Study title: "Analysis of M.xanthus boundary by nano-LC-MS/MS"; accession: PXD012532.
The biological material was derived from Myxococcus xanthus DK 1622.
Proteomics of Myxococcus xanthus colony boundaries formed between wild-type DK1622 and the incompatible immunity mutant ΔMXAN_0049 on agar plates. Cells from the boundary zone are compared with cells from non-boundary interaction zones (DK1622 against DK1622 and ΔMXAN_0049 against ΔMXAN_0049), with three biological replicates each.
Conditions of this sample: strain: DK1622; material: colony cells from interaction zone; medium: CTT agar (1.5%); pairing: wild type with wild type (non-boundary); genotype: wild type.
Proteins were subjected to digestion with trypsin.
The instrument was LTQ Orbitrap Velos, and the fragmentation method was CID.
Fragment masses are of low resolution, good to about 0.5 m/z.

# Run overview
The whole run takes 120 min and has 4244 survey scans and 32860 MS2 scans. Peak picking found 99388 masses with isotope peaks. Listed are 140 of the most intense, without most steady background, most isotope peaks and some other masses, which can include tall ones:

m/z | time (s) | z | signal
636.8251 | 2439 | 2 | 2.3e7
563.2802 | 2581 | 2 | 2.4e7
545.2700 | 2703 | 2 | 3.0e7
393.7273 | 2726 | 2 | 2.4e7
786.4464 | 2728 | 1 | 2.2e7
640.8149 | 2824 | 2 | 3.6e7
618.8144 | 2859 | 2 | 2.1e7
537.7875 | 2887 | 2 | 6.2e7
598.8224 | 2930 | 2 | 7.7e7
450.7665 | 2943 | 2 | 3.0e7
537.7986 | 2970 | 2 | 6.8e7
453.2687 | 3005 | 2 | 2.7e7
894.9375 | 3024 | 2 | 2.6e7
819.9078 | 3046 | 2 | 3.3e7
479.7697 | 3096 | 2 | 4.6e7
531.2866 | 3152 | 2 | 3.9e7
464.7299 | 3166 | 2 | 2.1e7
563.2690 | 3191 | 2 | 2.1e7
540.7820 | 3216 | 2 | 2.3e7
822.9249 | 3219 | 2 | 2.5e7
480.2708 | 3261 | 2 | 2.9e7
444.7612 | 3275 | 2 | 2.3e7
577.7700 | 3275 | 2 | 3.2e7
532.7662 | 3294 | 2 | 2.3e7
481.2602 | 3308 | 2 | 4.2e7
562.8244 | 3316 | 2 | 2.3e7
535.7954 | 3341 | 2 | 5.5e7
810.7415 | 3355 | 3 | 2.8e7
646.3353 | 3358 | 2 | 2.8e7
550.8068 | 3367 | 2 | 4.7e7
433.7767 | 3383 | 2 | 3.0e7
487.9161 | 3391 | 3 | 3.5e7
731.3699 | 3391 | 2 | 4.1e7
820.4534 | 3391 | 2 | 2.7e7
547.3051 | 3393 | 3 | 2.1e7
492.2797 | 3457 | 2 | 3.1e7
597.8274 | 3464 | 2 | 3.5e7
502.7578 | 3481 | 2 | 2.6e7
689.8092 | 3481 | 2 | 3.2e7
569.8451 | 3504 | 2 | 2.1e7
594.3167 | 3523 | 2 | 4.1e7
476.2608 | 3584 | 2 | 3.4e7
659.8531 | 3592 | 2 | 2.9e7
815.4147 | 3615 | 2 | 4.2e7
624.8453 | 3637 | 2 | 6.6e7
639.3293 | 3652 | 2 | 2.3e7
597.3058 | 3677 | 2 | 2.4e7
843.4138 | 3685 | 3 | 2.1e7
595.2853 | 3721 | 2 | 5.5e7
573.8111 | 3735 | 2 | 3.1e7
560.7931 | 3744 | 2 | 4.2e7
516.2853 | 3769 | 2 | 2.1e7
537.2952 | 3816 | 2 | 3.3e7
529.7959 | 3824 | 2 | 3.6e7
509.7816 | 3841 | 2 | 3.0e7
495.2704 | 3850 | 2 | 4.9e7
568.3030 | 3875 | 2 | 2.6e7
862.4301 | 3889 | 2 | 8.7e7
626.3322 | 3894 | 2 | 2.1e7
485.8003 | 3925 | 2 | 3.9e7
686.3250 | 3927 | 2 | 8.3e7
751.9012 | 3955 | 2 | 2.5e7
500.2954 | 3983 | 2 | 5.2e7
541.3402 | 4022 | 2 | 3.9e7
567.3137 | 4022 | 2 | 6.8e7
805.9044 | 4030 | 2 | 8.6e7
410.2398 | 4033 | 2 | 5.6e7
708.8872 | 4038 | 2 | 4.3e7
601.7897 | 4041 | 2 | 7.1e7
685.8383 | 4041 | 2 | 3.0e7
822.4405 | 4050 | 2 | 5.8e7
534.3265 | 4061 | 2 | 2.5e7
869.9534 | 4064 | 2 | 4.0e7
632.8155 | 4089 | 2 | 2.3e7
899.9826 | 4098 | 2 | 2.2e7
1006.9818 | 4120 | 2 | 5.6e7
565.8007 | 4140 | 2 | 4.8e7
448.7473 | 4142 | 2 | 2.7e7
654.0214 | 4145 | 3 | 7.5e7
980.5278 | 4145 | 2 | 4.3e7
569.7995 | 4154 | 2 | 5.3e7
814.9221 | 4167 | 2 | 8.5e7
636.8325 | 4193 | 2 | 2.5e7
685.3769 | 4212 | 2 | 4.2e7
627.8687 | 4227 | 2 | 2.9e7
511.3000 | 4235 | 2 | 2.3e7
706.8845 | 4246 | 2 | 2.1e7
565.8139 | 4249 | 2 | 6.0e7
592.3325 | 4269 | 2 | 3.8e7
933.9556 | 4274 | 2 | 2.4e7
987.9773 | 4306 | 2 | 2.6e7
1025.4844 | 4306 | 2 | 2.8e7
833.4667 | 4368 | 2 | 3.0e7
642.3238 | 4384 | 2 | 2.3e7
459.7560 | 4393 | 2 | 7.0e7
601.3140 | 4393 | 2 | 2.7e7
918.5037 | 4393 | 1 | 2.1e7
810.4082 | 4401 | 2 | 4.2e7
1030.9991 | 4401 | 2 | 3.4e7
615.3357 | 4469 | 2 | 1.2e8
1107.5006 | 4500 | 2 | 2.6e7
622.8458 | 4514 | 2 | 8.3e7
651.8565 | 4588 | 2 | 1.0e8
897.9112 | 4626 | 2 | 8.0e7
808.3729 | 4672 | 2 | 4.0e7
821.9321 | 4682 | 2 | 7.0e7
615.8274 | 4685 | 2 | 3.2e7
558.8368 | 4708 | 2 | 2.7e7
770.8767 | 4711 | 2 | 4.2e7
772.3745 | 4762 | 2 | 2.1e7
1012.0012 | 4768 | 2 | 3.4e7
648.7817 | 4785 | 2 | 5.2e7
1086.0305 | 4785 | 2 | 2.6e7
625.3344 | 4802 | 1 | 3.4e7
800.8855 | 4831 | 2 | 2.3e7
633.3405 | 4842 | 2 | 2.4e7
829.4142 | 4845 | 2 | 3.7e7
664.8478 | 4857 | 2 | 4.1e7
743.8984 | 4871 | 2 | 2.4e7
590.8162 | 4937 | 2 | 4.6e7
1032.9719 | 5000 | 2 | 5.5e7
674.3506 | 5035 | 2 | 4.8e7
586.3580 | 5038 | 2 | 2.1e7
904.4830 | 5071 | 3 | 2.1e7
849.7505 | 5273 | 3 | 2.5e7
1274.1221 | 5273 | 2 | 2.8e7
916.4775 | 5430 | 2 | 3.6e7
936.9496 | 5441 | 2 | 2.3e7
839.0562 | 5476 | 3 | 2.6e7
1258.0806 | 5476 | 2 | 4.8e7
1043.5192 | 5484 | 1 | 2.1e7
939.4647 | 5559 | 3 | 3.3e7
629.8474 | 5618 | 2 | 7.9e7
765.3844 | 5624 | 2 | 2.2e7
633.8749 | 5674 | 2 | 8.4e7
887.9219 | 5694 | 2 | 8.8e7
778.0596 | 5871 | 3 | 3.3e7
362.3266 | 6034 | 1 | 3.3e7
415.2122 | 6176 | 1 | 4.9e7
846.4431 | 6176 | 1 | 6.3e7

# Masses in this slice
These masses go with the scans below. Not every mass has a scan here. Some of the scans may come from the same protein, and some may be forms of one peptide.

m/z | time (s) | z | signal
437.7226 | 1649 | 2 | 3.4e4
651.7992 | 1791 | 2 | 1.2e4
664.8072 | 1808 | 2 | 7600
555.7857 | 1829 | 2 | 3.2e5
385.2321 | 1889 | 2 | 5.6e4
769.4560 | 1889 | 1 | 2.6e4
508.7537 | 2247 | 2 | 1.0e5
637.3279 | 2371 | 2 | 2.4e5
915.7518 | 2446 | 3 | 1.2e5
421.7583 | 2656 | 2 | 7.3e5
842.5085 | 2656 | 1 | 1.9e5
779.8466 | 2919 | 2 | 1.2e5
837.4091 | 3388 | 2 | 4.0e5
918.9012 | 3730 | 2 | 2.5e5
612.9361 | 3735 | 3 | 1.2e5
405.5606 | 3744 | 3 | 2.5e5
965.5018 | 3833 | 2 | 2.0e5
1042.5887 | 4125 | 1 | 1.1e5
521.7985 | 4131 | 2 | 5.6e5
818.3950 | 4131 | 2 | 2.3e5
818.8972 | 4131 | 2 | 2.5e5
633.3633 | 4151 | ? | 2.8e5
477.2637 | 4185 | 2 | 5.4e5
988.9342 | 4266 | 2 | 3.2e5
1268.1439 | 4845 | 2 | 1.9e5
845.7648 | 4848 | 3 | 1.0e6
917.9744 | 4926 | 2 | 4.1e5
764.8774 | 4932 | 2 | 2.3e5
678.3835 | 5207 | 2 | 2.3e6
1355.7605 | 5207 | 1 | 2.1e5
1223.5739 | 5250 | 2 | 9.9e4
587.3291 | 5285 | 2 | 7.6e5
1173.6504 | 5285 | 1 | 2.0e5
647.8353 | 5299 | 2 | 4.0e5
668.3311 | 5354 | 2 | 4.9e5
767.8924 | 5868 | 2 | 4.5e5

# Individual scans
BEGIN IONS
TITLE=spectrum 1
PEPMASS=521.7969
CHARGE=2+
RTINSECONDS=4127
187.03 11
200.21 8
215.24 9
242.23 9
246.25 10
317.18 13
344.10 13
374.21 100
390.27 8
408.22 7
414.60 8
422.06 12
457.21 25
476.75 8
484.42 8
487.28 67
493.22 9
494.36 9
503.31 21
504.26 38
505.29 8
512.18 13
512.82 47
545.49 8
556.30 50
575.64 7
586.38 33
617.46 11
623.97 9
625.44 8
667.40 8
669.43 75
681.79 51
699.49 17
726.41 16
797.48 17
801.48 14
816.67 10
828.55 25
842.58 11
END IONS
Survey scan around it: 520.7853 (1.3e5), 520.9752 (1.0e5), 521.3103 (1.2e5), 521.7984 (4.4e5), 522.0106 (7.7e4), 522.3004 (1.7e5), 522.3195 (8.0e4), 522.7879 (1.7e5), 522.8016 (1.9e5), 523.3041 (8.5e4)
Leading candidate: DVELVLGAAR
Probability correct: 99%
From: 3-hydroxyisobutyrate dehydrogenase family protein (MXAN_4748, Q1D363)
Interpreted peaks:
187.03  a_2
215.24  b_2
246.25  y_2
317.18  y_3
344.10  b_3
374.21  y_4
457.21  b_4
487.28  y_5
512.82  p-H2O 2+
556.30  b_5
586.38  y_6
669.43  b_6
699.49  y_7
726.41  b_7
797.48  b_8
828.55  y_8

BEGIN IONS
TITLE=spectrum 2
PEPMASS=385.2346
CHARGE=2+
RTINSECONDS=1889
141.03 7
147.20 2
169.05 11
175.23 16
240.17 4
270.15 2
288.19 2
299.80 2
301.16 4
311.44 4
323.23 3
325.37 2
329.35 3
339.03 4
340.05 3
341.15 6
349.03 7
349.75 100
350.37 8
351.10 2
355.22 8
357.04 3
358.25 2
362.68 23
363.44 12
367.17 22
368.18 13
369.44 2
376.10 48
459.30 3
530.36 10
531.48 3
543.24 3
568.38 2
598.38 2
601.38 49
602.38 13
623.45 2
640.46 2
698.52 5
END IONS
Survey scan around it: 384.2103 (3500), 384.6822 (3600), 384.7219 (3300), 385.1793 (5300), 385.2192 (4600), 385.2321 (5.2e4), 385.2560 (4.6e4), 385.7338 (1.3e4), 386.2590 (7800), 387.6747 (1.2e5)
Leading candidate: APAANVVK
Probability correct: 98%
From: 3-hydroxyisobutyrate dehydrogenase family protein (MXAN_4748, Q1D363)
Interpreted peaks:
147.20  y_1
169.05  b_2
240.17  b_3
349.75  y_7 2+
376.10  p-H2O 2+
459.30  y_4
530.36  y_5
531.48  y_5 M+1
601.38  y_6
602.38  y_6 M+1
623.45  b_7
698.52  y_7

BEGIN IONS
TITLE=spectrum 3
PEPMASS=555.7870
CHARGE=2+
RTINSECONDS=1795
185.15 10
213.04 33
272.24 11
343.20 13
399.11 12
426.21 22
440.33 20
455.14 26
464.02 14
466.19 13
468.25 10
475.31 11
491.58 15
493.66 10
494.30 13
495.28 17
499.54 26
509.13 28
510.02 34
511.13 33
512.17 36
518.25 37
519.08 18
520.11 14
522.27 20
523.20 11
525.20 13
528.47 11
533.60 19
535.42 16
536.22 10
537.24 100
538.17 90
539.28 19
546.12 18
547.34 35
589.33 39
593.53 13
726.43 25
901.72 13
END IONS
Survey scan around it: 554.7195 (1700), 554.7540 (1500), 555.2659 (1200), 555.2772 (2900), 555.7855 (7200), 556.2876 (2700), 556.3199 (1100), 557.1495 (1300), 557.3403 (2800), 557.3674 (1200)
Leading candidate: LAEAHASAGQR
Probability correct: 99%
From: 3-hydroxyisobutyrate dehydrogenase family protein (MXAN_4748, Q1D363)
Interpreted peaks:
185.15  b_2
343.20  y_3-NH3
464.02  y_9 2+
499.54  y_10 2+
518.25  y_5
522.27  b_5
589.33  y_6
726.43  y_7

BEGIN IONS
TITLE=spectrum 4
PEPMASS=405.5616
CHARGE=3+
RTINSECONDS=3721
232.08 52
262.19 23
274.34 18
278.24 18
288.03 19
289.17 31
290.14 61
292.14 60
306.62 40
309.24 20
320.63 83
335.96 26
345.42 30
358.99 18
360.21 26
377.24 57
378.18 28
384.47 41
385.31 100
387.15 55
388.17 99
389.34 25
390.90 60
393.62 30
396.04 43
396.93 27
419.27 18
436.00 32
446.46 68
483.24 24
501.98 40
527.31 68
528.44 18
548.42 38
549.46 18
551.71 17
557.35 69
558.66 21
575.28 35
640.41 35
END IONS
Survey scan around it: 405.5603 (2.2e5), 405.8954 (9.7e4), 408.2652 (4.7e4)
Leading candidate: C(+57.02)RPLLETLGR
Probability correct: 99%
From: 3-hydroxyisobutyrate dehydrogenase family protein (MXAN_4748, Q1D363)
Interpreted peaks:
232.08  y_2
289.17  a_2
320.63  b_5 2+
385.31  b_6 2+
436.00  b_7 2+
446.46  y_4
527.31  b_4
528.44  b_4 M+1
575.28  y_5
640.41  b_5

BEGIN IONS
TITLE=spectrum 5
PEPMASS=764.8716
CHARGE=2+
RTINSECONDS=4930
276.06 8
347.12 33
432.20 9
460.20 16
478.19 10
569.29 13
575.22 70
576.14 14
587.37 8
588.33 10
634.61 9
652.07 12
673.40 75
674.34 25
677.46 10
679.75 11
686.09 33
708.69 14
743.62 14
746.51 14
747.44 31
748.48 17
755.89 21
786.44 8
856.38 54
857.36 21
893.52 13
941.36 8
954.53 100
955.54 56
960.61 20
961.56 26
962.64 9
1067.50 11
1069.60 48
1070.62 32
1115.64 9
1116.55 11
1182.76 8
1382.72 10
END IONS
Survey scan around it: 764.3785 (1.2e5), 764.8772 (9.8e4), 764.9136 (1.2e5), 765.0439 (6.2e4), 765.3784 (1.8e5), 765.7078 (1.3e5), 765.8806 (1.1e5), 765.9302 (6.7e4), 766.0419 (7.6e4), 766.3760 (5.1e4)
Leading candidate: C(+57.02)DALDPALPWSGVK
Probability correct: 99%
From: Aldehyde dehydrogenase family protein (MXAN_2326, Q1D9X7)
Interpreted peaks:
276.06  b_2
347.12  b_3
432.20  a_4
460.20  b_4
575.22  b_5
576.14  b_5 M+1
673.40  y_6
674.34  y_6 M+1
755.89  p-H2O 2+
786.44  y_7
856.38  b_8
857.36  b_8 M+1
954.53  y_9
955.54  y_9 M+1
1069.60  y_10
1070.62  y_10 M+1
1182.76  y_11
1382.72  b_13

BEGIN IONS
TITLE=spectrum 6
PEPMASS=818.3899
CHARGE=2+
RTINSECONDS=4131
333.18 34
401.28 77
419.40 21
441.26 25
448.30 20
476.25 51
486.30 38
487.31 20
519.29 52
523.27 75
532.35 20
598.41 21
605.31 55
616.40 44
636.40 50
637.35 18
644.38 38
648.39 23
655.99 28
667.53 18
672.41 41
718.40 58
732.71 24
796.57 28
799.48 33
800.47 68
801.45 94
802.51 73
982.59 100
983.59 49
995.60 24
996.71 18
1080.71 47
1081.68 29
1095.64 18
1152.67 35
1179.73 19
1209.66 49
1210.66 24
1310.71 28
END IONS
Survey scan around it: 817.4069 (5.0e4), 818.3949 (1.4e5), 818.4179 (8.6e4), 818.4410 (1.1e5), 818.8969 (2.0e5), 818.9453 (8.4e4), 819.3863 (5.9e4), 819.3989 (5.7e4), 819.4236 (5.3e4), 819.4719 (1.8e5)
Leading candidate: EPVTGGLYTLEGEDR
Probability correct: 90%
From: PIG-L family deacetylase (MXAN_6192, Q1CZ50)
Interpreted peaks:
401.28  y_3-H2O or y_7-H2O 2+
419.40  y_3
476.25  y_4
523.27  b_6-H2O
605.31  y_5
636.40  b_7-H2O
637.35  b_7-H2O M+1
655.99  y_12 2+
718.40  y_6
799.48  b_8-H2O
982.59  y_8
983.59  y_8 M+1
1095.64  y_9
1152.67  y_10
1209.66  y_11
1210.66  y_11 M+1
1310.71  y_12

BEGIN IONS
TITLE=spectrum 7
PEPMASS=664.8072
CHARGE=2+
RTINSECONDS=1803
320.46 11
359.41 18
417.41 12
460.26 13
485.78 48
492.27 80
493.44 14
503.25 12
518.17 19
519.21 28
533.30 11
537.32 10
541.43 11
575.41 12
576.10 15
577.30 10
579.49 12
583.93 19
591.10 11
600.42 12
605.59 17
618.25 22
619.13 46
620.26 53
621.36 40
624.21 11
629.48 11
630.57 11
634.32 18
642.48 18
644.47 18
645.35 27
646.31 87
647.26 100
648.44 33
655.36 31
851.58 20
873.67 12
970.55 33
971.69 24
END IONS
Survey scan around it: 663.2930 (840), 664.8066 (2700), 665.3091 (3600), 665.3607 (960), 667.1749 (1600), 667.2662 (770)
Leading candidate: AEGTPPAEGSEQR
Probability correct: 99%
From: ParBC domain-containing protein (padC, Q1D3H3)
Interpreted peaks:
359.41  b_4
485.78  y_9 2+
519.21  y_4
576.10  y_5
624.21  b_7
629.48  y_12 2+
655.36  p-H2O 2+
873.67  y_8
970.55  y_9
971.69  y_9 M+1

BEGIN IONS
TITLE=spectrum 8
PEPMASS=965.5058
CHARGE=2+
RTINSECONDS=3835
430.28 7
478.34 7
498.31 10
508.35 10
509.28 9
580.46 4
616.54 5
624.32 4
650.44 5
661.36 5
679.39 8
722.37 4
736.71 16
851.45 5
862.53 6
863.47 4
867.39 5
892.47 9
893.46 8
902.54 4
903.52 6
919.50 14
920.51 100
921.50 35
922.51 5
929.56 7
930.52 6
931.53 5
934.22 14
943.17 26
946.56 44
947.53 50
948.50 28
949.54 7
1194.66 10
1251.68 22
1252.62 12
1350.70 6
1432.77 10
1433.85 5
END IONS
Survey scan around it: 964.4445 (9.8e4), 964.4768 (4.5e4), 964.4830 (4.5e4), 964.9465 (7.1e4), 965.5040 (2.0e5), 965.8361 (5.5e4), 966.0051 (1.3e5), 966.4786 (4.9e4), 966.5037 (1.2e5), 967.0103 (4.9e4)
Leading candidate: HTDILVGPGATGLAEPPER
Probability correct: 90%
From: TolB protein protein (MXAN_2422, Q1D9N1)
Interpreted peaks:
498.31  y_4
580.46  b_5
661.36  b_6-H2O
679.39  b_6
851.45  y_8-NH3
862.53  a_9
1194.66  y_12
1251.68  y_13
1252.62  y_13 M+1
1350.70  y_14
1432.77  b_15
1433.85  b_15 M+1

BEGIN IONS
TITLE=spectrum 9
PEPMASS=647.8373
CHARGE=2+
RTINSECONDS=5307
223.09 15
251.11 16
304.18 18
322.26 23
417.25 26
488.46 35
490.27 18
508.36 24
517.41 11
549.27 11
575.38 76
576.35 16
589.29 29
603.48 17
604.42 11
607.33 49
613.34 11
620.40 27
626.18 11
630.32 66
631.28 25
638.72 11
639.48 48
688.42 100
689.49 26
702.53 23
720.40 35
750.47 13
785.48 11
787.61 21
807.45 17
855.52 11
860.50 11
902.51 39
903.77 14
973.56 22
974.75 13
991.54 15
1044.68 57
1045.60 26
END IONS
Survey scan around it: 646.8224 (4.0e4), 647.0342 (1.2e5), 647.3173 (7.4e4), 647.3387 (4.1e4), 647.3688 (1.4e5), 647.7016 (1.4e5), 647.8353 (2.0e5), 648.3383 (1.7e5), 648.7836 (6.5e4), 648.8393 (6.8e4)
Leading candidate: SYAADVLSAIER
Probability correct: 99%
From: Peptidase M14 domain-containing protein (MXAN_5214, Q1D1V7)
Interpreted peaks:
223.09  a_2
251.11  b_2
304.18  y_2 or b_3-H2O
322.26  b_3
417.25  y_3
488.46  y_4
490.27  b_5-H2O
508.36  b_5
575.38  y_5
576.35  y_5 M+1
589.29  b_6-H2O
607.33  b_6
638.72  p-H2O 2+
688.42  y_6
689.49  y_6 M+1
720.40  b_7
787.61  y_7
807.45  b_8
860.50  b_9-H2O
902.51  y_8
973.56  y_9 or b_10-H2O
991.54  b_10
1044.68  y_10
1045.60  y_10 M+1

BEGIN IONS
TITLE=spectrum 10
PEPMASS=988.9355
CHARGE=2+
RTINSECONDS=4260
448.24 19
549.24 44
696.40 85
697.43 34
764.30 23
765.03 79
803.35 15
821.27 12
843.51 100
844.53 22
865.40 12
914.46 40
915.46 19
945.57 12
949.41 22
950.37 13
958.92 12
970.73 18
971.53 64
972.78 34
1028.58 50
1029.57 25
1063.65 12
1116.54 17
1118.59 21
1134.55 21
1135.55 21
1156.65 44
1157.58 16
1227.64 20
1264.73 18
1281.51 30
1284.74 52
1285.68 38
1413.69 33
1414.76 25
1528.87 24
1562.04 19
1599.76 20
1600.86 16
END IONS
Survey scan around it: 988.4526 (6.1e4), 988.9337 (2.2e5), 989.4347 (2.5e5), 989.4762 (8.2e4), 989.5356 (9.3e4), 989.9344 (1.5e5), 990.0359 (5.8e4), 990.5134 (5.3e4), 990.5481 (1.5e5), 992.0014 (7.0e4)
Leading candidate: TFEGEEGAQNAFFTSGER
Probability correct: 99%
From: TolB protein protein (MXAN_2422, Q1D9N1)
Interpreted peaks:
448.24  y_4
549.24  y_5
696.40  y_6
697.43  y_6 M+1
803.35  b_8-H2O
821.27  b_8
843.51  y_7
844.53  y_7 M+1
914.46  y_8
915.46  y_8 M+1
949.41  b_9
950.37  b_9 M+1
1028.58  y_9
1029.57  y_9 M+1
1116.54  b_11-H2O
1134.55  b_11
1156.65  y_10
1157.58  y_10 M+1
1227.64  y_11
1281.51  b_12
1284.74  y_12
1285.68  y_12 M+1
1413.69  y_13
1414.76  y_13 M+1
1599.76  y_15
1600.86  y_15 M+1

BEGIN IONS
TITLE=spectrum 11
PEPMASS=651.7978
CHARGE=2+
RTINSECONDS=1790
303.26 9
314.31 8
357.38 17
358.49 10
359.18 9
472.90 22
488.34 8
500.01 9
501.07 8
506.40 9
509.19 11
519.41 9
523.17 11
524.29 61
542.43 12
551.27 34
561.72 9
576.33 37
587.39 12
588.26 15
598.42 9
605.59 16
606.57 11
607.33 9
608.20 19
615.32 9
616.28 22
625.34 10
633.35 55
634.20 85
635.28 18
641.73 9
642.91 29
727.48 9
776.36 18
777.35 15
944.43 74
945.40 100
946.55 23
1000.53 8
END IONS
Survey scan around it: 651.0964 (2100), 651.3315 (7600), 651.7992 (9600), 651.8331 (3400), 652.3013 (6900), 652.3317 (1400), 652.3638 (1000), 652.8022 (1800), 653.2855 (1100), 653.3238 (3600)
Leading candidate: AEGTPAAEGSEQR
Probability correct: 99%
From: ParBC domain-containing protein (padC, Q1D3H3)
Interpreted peaks:
303.26  y_2
359.18  b_4
472.90  y_9 2+
509.19  b_6-H2O
519.41  y_4
576.33  y_5
598.42  b_7
616.28  y_12 2+
642.91  p-H2O 2+
727.48  b_8
776.36  y_7
944.43  y_9
1000.53  b_11

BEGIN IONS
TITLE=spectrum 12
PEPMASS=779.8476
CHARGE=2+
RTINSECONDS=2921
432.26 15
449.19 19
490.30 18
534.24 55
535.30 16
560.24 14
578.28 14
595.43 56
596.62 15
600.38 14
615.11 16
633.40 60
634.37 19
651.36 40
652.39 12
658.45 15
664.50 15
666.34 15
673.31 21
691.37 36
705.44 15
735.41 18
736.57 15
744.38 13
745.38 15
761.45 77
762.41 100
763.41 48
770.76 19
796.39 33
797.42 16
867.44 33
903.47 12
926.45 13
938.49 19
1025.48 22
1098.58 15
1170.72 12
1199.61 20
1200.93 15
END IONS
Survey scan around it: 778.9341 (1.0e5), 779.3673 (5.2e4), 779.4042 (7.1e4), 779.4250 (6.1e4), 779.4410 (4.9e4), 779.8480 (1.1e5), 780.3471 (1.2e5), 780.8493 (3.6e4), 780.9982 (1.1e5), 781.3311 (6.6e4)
Leading candidate: MVETC(+57.02)AAYVSQDGK
Probability correct: 99%
From: Oxidoreductase, FAD/FMN-binding (MXAN_3389, Q1D6Y7)
Interpreted peaks:
534.24  y_5
535.30  y_5 M+1
600.38  y_11 2+
633.40  y_6
634.37  y_6 M+1
745.38  b_7-H2O
770.76  p-H2O 2+
796.39  y_7
797.42  y_7 M+1
867.44  y_8
926.45  b_8
938.49  y_9
1025.48  b_9
1098.58  y_10
1199.61  y_11

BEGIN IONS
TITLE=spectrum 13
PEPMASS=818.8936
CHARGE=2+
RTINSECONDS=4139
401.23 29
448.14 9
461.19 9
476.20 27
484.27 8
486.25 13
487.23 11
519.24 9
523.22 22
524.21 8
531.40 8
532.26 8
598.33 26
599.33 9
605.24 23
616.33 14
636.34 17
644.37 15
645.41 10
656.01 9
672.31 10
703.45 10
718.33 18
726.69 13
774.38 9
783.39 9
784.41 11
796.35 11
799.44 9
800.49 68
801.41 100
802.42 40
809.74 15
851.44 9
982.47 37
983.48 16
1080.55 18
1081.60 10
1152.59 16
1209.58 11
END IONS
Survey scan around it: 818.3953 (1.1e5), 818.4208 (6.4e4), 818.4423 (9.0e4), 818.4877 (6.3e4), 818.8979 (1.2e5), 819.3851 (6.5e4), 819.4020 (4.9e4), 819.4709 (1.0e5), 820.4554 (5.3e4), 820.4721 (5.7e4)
Leading candidate: EPVTGGLYTLEGEDR as its M+1 isotope
Probability correct: 99%
From: PIG-L family deacetylase (MXAN_6192, Q1CZ50)
Interpreted peaks:
401.23  y_3-H2O or y_7-H2O 2+
476.20  y_4
484.27  b_5
523.22  b_6-H2O
524.21  b_6-H2O M+1
605.24  y_5
636.34  b_7-H2O
656.01  y_12 2+
718.33  y_6
799.44  b_8-H2O
801.41  y_7-H2O
802.42  y_7-H2O M+1
982.47  y_8
983.48  y_8 M+1
1152.59  y_10
1209.58  y_11

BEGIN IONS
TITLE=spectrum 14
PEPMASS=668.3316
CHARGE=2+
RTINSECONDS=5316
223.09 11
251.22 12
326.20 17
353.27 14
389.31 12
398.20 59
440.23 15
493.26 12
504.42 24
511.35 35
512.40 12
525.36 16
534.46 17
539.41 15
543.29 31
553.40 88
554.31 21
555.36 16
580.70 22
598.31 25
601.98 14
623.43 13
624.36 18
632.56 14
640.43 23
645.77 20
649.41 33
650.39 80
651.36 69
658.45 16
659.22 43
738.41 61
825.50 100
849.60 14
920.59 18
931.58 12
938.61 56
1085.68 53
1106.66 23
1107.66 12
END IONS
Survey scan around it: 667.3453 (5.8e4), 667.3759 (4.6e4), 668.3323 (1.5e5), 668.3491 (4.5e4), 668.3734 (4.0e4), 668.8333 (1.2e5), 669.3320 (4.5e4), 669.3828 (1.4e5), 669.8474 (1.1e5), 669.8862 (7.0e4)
Leading candidate: SYFLSSFDTLR
Probability correct: 99%
From: TolB protein protein (MXAN_2422, Q1D9N1)
Interpreted peaks:
223.09  a_2
251.22  b_2
326.20  y_5 2+
389.31  y_3
398.20  b_3
493.26  b_4-H2O
504.42  y_4
511.35  b_4
512.40  b_4 M+1
534.46  y_9-H2O 2+
543.29  y_9 2+
598.31  b_5
659.22  p-H2O 2+
738.41  y_6
825.50  y_7
920.59  y_8-H2O
938.61  y_8
1085.68  y_9

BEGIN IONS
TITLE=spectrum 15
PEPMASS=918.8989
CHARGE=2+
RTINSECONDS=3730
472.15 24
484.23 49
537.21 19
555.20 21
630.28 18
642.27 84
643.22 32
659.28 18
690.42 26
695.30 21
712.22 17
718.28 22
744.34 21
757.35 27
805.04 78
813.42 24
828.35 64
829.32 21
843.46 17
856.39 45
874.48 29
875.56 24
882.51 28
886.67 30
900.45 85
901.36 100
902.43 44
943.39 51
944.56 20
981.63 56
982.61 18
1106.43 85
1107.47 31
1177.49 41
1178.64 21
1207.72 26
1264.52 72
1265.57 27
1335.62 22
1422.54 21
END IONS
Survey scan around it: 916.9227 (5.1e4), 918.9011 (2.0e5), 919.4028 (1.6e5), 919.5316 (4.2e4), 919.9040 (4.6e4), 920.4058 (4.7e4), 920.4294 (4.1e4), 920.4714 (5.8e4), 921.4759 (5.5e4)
Leading candidate: EVWSASAYDADGLHC(+57.02)R
Probability correct: 99%
From: Oxidoreductase, FAD/FMN-binding (MXAN_3389, Q1D6Y7)
Interpreted peaks:
472.15  y_3
484.23  b_4-H2O
555.20  b_5-H2O
642.27  y_5
643.22  y_5 M+1
659.28  y_12-H2O 2+
757.35  y_6
805.04  y_14 2+
828.35  y_7
829.32  y_7 M+1
943.39  y_8
944.56  y_8 M+1
1106.43  y_9
1107.47  y_9 M+1
1177.49  y_10
1178.64  y_10 M+1
1264.52  y_11
1265.57  y_11 M+1
1335.62  y_12
1422.54  y_13

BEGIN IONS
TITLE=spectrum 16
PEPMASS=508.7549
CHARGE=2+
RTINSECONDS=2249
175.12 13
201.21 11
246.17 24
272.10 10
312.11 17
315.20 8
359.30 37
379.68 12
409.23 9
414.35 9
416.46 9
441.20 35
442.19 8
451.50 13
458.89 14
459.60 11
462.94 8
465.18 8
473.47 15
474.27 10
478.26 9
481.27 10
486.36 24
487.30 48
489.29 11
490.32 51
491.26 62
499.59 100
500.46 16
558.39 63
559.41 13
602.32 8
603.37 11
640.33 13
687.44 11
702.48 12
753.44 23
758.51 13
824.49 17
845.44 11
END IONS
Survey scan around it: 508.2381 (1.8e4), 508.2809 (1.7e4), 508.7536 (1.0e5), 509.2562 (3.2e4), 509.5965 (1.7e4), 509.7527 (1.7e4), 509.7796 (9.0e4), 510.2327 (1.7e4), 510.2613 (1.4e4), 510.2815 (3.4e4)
Leading candidate: EEAEAQLAR
Probability correct: 99%
From: Oxidoreductase, FAD/FMN-binding (MXAN_3389, Q1D6Y7)
Interpreted peaks:
175.12  y_1
246.17  y_2
312.11  b_3-H2O
359.30  y_3
441.20  b_4-H2O
442.19  b_4-H2O M+1
487.30  y_4
499.59  p-H2O 2+
558.39  y_5
559.41  y_5 M+1
640.33  b_6-H2O
687.44  y_6
753.44  b_7-H2O
758.51  y_7
824.49  b_8-H2O

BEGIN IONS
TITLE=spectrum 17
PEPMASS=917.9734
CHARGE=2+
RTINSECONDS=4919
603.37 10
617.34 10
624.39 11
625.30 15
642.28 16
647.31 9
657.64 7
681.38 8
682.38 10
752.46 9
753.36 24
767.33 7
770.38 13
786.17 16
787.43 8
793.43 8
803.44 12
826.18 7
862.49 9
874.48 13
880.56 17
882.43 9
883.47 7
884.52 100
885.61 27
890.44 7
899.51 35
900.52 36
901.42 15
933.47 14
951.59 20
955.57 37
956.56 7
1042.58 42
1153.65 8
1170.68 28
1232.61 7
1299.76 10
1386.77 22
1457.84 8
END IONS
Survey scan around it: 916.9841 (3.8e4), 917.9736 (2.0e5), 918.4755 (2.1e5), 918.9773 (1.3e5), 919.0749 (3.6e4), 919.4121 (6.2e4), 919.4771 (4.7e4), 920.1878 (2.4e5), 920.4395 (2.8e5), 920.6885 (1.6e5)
Leading candidate: TYLASEQSAPALDLLDK
Probability correct: 99%
From: TolB protein protein (MXAN_2422, Q1D9N1)
Interpreted peaks:
603.37  y_5
647.31  b_6-H2O
770.38  y_7-NH3
786.17  y_15 2+
787.43  y_7
793.43  b_7
862.49  b_8-H2O
880.56  b_8
884.52  y_8
885.61  y_8 M+1
933.47  b_9-H2O
951.59  b_9
955.57  y_9
956.56  y_9 M+1
1042.58  y_10
1153.65  y_11-NH3
1170.68  y_11
1232.61  b_12
1299.76  y_12
1386.77  y_13
1457.84  y_14

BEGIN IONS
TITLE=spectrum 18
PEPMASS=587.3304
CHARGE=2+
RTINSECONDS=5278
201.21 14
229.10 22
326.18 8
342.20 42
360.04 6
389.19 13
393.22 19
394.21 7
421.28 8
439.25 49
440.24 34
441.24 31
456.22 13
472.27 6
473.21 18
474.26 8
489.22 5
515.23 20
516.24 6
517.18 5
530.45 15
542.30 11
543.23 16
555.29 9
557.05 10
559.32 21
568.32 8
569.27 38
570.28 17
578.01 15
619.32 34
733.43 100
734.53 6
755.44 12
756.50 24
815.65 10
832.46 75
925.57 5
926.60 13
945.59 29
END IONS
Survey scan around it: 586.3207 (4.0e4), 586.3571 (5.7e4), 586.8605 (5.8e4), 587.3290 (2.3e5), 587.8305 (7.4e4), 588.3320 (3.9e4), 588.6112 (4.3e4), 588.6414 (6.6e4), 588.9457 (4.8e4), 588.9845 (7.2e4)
Leading candidate: DLLVNPDLFK
Probability correct: 90%
From: TolB protein protein (MXAN_2422, Q1D9N1)
Interpreted peaks:
201.21  a_2
229.10  b_2
342.20  b_3
389.19  y_3-H2O
473.21  y_8 2+
555.29  b_5
619.32  y_5
733.43  y_6
734.53  y_6 M+1
832.46  y_7
945.59  y_8

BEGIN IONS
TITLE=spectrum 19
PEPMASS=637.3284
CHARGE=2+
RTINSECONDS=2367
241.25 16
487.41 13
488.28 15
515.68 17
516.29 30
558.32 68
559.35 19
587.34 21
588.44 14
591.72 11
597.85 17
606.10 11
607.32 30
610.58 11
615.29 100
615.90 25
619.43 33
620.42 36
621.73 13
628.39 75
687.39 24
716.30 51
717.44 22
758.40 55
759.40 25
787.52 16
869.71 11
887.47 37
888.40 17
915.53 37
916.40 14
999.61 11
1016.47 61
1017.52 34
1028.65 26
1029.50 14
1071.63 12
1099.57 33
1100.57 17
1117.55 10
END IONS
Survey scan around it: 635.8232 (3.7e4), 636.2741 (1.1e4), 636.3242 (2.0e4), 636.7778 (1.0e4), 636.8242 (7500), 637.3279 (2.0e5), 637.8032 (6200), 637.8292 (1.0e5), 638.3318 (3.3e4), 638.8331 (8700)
Compared with scan 16, the neutral mass is about 257.15 Da heavier. The peaks in common include scan 16's y_4, y_5, y_6 and y_7.
Leading candidate: TREEAEAQLAR
Probability correct: 99%
From: Oxidoreductase, FAD/FMN-binding (MXAN_3389, Q1D6Y7)
Interpreted peaks:
241.25  b_2-NH3
487.41  y_4
488.28  a_4
516.29  b_4
558.32  y_5
559.35  y_5 M+1
587.34  b_5
628.39  p-H2O 2+
687.39  y_6
716.30  b_6
717.44  b_6 M+1
758.40  y_7
759.40  y_7 M+1
787.52  b_7
887.47  y_8
888.40  y_8 M+1
915.53  b_8
916.40  b_8 M+1
1016.47  y_9
1017.52  y_9 M+1
1028.65  b_9
1029.50  b_9 M+1
1099.57  b_10
1100.57  b_10 M+1

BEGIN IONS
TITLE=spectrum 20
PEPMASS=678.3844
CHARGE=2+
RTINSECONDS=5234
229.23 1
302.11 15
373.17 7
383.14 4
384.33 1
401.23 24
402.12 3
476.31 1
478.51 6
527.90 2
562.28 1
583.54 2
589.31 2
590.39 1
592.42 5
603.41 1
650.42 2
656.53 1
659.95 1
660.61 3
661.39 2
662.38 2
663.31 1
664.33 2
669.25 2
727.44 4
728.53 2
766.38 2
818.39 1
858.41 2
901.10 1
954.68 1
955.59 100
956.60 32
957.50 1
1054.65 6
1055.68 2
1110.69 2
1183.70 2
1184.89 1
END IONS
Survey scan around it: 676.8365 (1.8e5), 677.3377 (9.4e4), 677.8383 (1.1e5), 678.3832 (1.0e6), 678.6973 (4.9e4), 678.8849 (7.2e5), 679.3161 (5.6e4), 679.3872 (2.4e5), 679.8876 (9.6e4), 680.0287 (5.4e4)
Leading candidate: TAEVPMPLASLVK
Probability correct: 99%
From: 3-hydroxyisobutyrate dehydrogenase family protein (MXAN_4748, Q1D363)
Interpreted peaks:
302.11  b_3
373.17  a_4
383.14  b_4-H2O
384.33  b_4-H2O M+1
401.23  b_4
402.12  b_4 M+1
478.51  y_9 2+
527.90  y_10 2+
592.42  y_11 2+
727.44  y_7
728.53  y_7 M+1
955.59  y_9
956.60  y_9 M+1
1054.65  y_10
1055.68  y_10 M+1
1183.70  y_11
1184.89  y_11 M+1

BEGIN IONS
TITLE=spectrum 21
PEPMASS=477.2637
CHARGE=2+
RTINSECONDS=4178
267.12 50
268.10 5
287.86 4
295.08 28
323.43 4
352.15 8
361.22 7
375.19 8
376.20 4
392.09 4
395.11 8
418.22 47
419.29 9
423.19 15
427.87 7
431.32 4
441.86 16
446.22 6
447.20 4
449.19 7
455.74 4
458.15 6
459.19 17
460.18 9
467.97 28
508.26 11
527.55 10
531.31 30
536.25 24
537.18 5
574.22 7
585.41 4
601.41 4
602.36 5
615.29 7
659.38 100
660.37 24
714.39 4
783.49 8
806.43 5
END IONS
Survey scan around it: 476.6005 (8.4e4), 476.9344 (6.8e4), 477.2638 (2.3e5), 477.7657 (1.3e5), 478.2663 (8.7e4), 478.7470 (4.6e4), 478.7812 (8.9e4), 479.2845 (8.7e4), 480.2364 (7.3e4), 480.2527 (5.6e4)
Leading candidate: FFGALGSVR
Probability correct: 99%
From: TolB protein protein (MXAN_2422, Q1D9N1)
Interpreted peaks:
267.12  a_2
295.08  b_2
352.15  b_3
361.22  y_3
418.22  y_4
419.29  y_4 M+1
423.19  b_4
508.26  a_5
531.31  y_5
536.25  b_5
537.18  b_5 M+1
585.41  y_6-NH3
602.36  y_6
659.38  y_7
660.37  y_7 M+1
806.43  y_8

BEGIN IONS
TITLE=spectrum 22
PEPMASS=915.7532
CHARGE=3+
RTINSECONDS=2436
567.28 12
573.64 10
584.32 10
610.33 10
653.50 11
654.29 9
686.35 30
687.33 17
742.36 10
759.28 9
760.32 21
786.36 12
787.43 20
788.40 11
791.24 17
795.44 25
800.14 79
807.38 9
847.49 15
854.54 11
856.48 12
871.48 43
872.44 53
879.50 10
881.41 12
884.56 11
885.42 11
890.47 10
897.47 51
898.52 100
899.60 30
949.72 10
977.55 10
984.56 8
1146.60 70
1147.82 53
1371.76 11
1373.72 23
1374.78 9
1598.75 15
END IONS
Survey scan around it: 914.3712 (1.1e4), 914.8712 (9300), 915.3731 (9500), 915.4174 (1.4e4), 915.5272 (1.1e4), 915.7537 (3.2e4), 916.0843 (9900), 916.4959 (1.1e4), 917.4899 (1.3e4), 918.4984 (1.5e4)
Leading candidate: TAHEQPPESPGGANPGAPTTSPDQGDTK as its M+1 isotope
Probability correct: 90%
From: TolB protein protein (MXAN_2422, Q1D9N1)
Interpreted peaks:
567.28  b_5
686.35  y_14 2+
742.36  y_7-H2O
760.32  y_7
800.14  b_17 2+
807.38  y_17 2+
847.49  y_8
872.44  b_8-H2O
884.56  y_19 2+
890.47  b_8
949.72  b_20 2+
977.55  b_9
1146.60  y_11
1371.76  y_14
1373.72  b_14
1374.78  b_14 M+1
1598.75  b_17

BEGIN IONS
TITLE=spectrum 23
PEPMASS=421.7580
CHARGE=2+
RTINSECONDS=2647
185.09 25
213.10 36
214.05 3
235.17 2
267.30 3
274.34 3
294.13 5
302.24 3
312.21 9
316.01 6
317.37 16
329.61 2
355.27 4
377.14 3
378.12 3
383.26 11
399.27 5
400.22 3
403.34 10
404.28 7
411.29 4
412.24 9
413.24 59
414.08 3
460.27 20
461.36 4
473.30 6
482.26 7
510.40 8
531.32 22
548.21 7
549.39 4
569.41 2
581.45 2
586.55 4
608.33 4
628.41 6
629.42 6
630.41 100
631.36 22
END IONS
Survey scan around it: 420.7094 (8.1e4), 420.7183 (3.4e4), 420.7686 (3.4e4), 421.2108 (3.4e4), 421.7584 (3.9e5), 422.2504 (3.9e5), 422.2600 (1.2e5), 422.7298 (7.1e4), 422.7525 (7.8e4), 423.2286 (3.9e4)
Leading candidate: IVVAGEVR
Probability correct: 99%
From: Oxidoreductase, FAD/FMN-binding (MXAN_3389, Q1D6Y7)
Interpreted peaks:
185.09  a_2
213.10  b_2
274.34  y_2
312.21  b_3
355.27  a_4
383.26  b_4
403.34  y_3
413.24  p-H2O 2+
460.27  y_4
461.36  y_4 M+1
531.32  y_5
569.41  b_6
630.41  y_6
631.36  y_6 M+1

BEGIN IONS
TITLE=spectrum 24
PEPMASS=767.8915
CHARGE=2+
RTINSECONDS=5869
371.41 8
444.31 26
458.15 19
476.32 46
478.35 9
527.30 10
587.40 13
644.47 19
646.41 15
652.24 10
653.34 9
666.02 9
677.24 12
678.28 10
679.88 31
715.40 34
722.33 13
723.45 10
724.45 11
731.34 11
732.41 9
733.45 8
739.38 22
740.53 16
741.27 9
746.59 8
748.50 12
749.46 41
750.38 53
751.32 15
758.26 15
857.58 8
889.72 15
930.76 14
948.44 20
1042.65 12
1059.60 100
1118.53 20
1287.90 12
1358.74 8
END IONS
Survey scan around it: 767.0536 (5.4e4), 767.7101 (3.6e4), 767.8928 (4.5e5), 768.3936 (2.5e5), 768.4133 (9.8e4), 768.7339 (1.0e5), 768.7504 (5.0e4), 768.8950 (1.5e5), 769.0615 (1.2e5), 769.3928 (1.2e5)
Leading candidate: VGFIGLGNMGLPMAAS
Probability correct: 99%
From: 3-hydroxyisobutyrate dehydrogenase family protein (MXAN_4748, Q1D363)
Interpreted peaks:
476.32  y_5
587.40  b_6
644.47  b_7
646.41  y_7
948.44  y_10
1042.65  b_11-NH3
1059.60  b_11
1118.53  y_12
1358.74  b_14

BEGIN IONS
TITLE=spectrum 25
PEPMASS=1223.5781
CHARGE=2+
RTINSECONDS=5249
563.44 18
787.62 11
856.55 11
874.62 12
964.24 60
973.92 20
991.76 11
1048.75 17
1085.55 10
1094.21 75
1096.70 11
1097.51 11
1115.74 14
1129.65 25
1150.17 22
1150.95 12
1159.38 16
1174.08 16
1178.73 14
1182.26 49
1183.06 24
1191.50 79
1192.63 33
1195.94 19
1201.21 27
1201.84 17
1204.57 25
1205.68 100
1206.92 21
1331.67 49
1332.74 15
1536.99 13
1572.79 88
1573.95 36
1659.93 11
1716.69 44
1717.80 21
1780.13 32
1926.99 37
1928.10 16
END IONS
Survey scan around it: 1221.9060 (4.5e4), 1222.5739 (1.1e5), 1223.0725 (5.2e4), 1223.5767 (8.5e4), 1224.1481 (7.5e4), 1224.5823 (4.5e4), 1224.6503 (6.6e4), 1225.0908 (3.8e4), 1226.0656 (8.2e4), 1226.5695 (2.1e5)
Leading candidate: STAPYPIGSPGSPWGEAEVTTWR
Probability correct: 90%
From: Peptidase M14 domain-containing protein (MXAN_5214, Q1D1V7)
Interpreted peaks:
563.44  y_4
787.62  b_8
856.55  b_9-H2O
874.62  b_9
964.24  y_18 2+
991.76  y_8
1048.75  y_9
1094.21  y_20 2+
1115.74  b_12
1129.65  y_21 2+
1331.67  y_11
1332.74  y_11 M+1
1572.79  y_14
1573.95  y_14 M+1
1659.93  y_15
1716.69  y_16
1717.80  y_16 M+1
1926.99  y_18
1928.10  y_18 M+1

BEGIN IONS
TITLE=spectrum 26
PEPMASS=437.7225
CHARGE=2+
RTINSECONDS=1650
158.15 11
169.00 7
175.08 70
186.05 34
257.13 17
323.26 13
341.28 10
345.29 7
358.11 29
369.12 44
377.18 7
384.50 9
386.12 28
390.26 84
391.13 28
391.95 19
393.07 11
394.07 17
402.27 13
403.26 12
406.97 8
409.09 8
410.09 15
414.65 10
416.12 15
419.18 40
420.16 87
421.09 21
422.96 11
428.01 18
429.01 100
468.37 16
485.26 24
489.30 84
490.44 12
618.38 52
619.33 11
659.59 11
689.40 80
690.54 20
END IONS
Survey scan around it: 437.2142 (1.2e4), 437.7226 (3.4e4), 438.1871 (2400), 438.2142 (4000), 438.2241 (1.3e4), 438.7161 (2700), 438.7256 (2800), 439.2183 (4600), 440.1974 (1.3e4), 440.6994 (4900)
Leading candidate: ANAEVSQR
Probability correct: 99%
From: Oxidoreductase, FAD/FMN-binding (MXAN_3389, Q1D6Y7)
Interpreted peaks:
158.15  a_2 or y_1-NH3
169.00  b_2-NH3
175.08  y_1
186.05  b_2
257.13  b_3
345.29  y_6 2+
369.12  b_4-NH3
386.12  b_4
390.26  y_3
391.13  y_3 M+1
402.27  y_7 2+
429.01  p-H2O 2+
485.26  b_5
489.30  y_4
490.44  y_4 M+1
618.38  y_5
619.33  y_5 M+1
689.40  y_6
690.54  y_6 M+1

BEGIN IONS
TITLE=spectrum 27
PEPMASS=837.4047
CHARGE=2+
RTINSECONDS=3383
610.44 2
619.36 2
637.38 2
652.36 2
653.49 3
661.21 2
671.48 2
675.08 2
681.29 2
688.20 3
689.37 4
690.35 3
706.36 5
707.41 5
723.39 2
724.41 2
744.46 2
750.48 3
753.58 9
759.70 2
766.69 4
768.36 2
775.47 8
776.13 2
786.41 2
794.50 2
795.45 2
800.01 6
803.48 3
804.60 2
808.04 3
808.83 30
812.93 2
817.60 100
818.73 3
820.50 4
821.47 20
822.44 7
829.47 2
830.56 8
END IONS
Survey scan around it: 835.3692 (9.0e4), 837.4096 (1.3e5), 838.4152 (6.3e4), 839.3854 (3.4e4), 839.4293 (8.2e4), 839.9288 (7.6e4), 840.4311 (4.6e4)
Leading candidate: unknown

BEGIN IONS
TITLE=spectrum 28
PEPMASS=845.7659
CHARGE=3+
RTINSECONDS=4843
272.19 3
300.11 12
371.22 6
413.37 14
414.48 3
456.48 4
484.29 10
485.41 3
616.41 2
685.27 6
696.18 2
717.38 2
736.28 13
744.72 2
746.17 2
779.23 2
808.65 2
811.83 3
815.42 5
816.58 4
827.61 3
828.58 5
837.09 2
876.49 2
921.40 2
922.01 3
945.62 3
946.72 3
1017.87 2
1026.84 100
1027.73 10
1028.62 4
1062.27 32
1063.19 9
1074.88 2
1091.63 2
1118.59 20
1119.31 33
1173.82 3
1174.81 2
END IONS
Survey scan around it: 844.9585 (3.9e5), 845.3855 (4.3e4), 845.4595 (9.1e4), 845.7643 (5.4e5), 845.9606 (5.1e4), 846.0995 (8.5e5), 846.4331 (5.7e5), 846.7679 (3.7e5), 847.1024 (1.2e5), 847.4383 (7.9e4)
Leading candidate: IWLAPLTNTQSHPDGTLSDAELR
Probability correct: 90%
From: Oxidoreductase, FAD/FMN-binding (MXAN_3389, Q1D6Y7)
Interpreted peaks:
272.19  a_2
300.11  b_2
413.37  b_3
414.48  b_3 M+1
484.29  b_4
485.41  b_4 M+1
1026.84  y_19 2+
1062.27  y_20 2+
1118.59  y_21 2+

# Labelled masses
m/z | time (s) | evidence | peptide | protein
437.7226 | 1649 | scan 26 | ANAEVSQR | Oxidoreductase, FAD/FMN-binding (Q1D6Y7)
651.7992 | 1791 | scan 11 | AEGTPAAEGSEQR | padC
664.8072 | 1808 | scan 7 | AEGTPPAEGSEQR | padC
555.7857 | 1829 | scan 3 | LAEAHASAGQR | 3-hydroxyisobutyrate dehydrogenase family protein (Q1D363)
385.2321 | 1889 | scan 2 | APAANVVK | 3-hydroxyisobutyrate dehydrogenase family protein (Q1D363)
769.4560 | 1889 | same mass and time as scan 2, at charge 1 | APAANVVK | 3-hydroxyisobutyrate dehydrogenase family protein (Q1D363)
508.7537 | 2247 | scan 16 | EEAEAQLAR | Oxidoreductase, FAD/FMN-binding (Q1D6Y7)
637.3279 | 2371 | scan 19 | TREEAEAQLAR | Oxidoreductase, FAD/FMN-binding (Q1D6Y7)
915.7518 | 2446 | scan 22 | TAHEQPPESPGGANPGAPTTSPDQGDTK as its M+1 isotope | TolB protein protein (Q1D9N1)
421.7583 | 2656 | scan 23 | IVVAGEVR | Oxidoreductase, FAD/FMN-binding (Q1D6Y7)
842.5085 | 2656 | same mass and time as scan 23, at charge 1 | IVVAGEVR | Oxidoreductase, FAD/FMN-binding (Q1D6Y7)
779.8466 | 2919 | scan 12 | MVETC(+57.02)AAYVSQDGK | Oxidoreductase, FAD/FMN-binding (Q1D6Y7)
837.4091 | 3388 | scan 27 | no label | -
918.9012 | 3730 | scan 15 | EVWSASAYDADGLHC(+57.02)R | Oxidoreductase, FAD/FMN-binding (Q1D6Y7)
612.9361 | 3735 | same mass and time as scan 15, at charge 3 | EVWSASAYDADGLHC(+57.02)R | Oxidoreductase, FAD/FMN-binding (Q1D6Y7)
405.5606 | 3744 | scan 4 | C(+57.02)RPLLETLGR | 3-hydroxyisobutyrate dehydrogenase family protein (Q1D363)
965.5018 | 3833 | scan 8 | HTDILVGPGATGLAEPPER | TolB protein protein (Q1D9N1)
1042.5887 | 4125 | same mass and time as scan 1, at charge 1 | DVELVLGAAR | 3-hydroxyisobutyrate dehydrogenase family protein (Q1D363)
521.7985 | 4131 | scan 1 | DVELVLGAAR | 3-hydroxyisobutyrate dehydrogenase family protein (Q1D363)
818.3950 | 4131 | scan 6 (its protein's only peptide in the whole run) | EPVTGGLYTLEGEDR | PIG-L family deacetylase (Q1CZ50) (rests on one peptide)
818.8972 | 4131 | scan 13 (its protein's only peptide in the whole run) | EPVTGGLYTLEGEDR as its M+1 isotope | PIG-L family deacetylase (Q1CZ50) (rests on one peptide)
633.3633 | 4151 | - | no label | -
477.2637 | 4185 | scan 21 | FFGALGSVR | TolB protein protein (Q1D9N1)
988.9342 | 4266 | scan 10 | TFEGEEGAQNAFFTSGER | TolB protein protein (Q1D9N1)
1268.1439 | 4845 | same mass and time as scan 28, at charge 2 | IWLAPLTNTQSHPDGTLSDAELR | Oxidoreductase, FAD/FMN-binding (Q1D6Y7)
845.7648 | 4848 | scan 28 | IWLAPLTNTQSHPDGTLSDAELR | Oxidoreductase, FAD/FMN-binding (Q1D6Y7)
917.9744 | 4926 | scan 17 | TYLASEQSAPALDLLDK | TolB protein protein (Q1D9N1)
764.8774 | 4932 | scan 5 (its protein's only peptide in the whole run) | C(+57.02)DALDPALPWSGVK | Aldehyde dehydrogenase family protein (Q1D9X7) (rests on one peptide)
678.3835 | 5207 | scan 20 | TAEVPMPLASLVK | 3-hydroxyisobutyrate dehydrogenase family protein (Q1D363)
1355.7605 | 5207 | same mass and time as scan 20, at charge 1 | TAEVPMPLASLVK | 3-hydroxyisobutyrate dehydrogenase family protein (Q1D363)
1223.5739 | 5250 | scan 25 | STAPYPIGSPGSPWGEAEVTTWR | Peptidase M14 domain-containing protein (Q1D1V7)
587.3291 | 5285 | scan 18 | DLLVNPDLFK | TolB protein protein (Q1D9N1)
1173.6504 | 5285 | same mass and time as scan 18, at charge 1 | DLLVNPDLFK | TolB protein protein (Q1D9N1)
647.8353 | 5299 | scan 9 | SYAADVLSAIER | Peptidase M14 domain-containing protein (Q1D1V7)
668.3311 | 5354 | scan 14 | SYFLSSFDTLR | TolB protein protein (Q1D9N1)
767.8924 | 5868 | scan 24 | VGFIGLGNMGLPMAAS | 3-hydroxyisobutyrate dehydrogenase family protein (Q1D363)

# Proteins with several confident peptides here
- Scans 1, 2, 3, 4, 20 and 24: 6 peptides of 3-hydroxyisobutyrate dehydrogenase family protein (MXAN_4748, Q1D363). These scans cover residues 3-18, 104-114, 146-155, 164-171 and 241-263 of its 296 residues.
- Scans 7 and 11: 2 peptides of ParBC domain-containing protein (padC, Q1D3H3). These scans cover residues 79-104 of its 489 residues.
- Scans 8, 10, 14, 17, 18, 21 and 22: 7 peptides of TolB protein protein (MXAN_2422, Q1D9N1). These scans cover residues 47-93, 378-387, 477-493, 909-935 and 1069-1079 of its 1225 residues.
- Scans 9 and 25: 2 peptides of Peptidase M14 domain-containing protein (MXAN_5214, Q1D1V7). These scans cover residues 2-24 and 32-43 of its 305 residues.
- Scans 12, 15, 16, 19, 23, 26 and 28: 7 peptides of Oxidoreductase, FAD/FMN-binding (MXAN_3389, Q1D6Y7). These scans cover residues 20-42, 54-67, 109-132 and 281-299 of its 361 residues.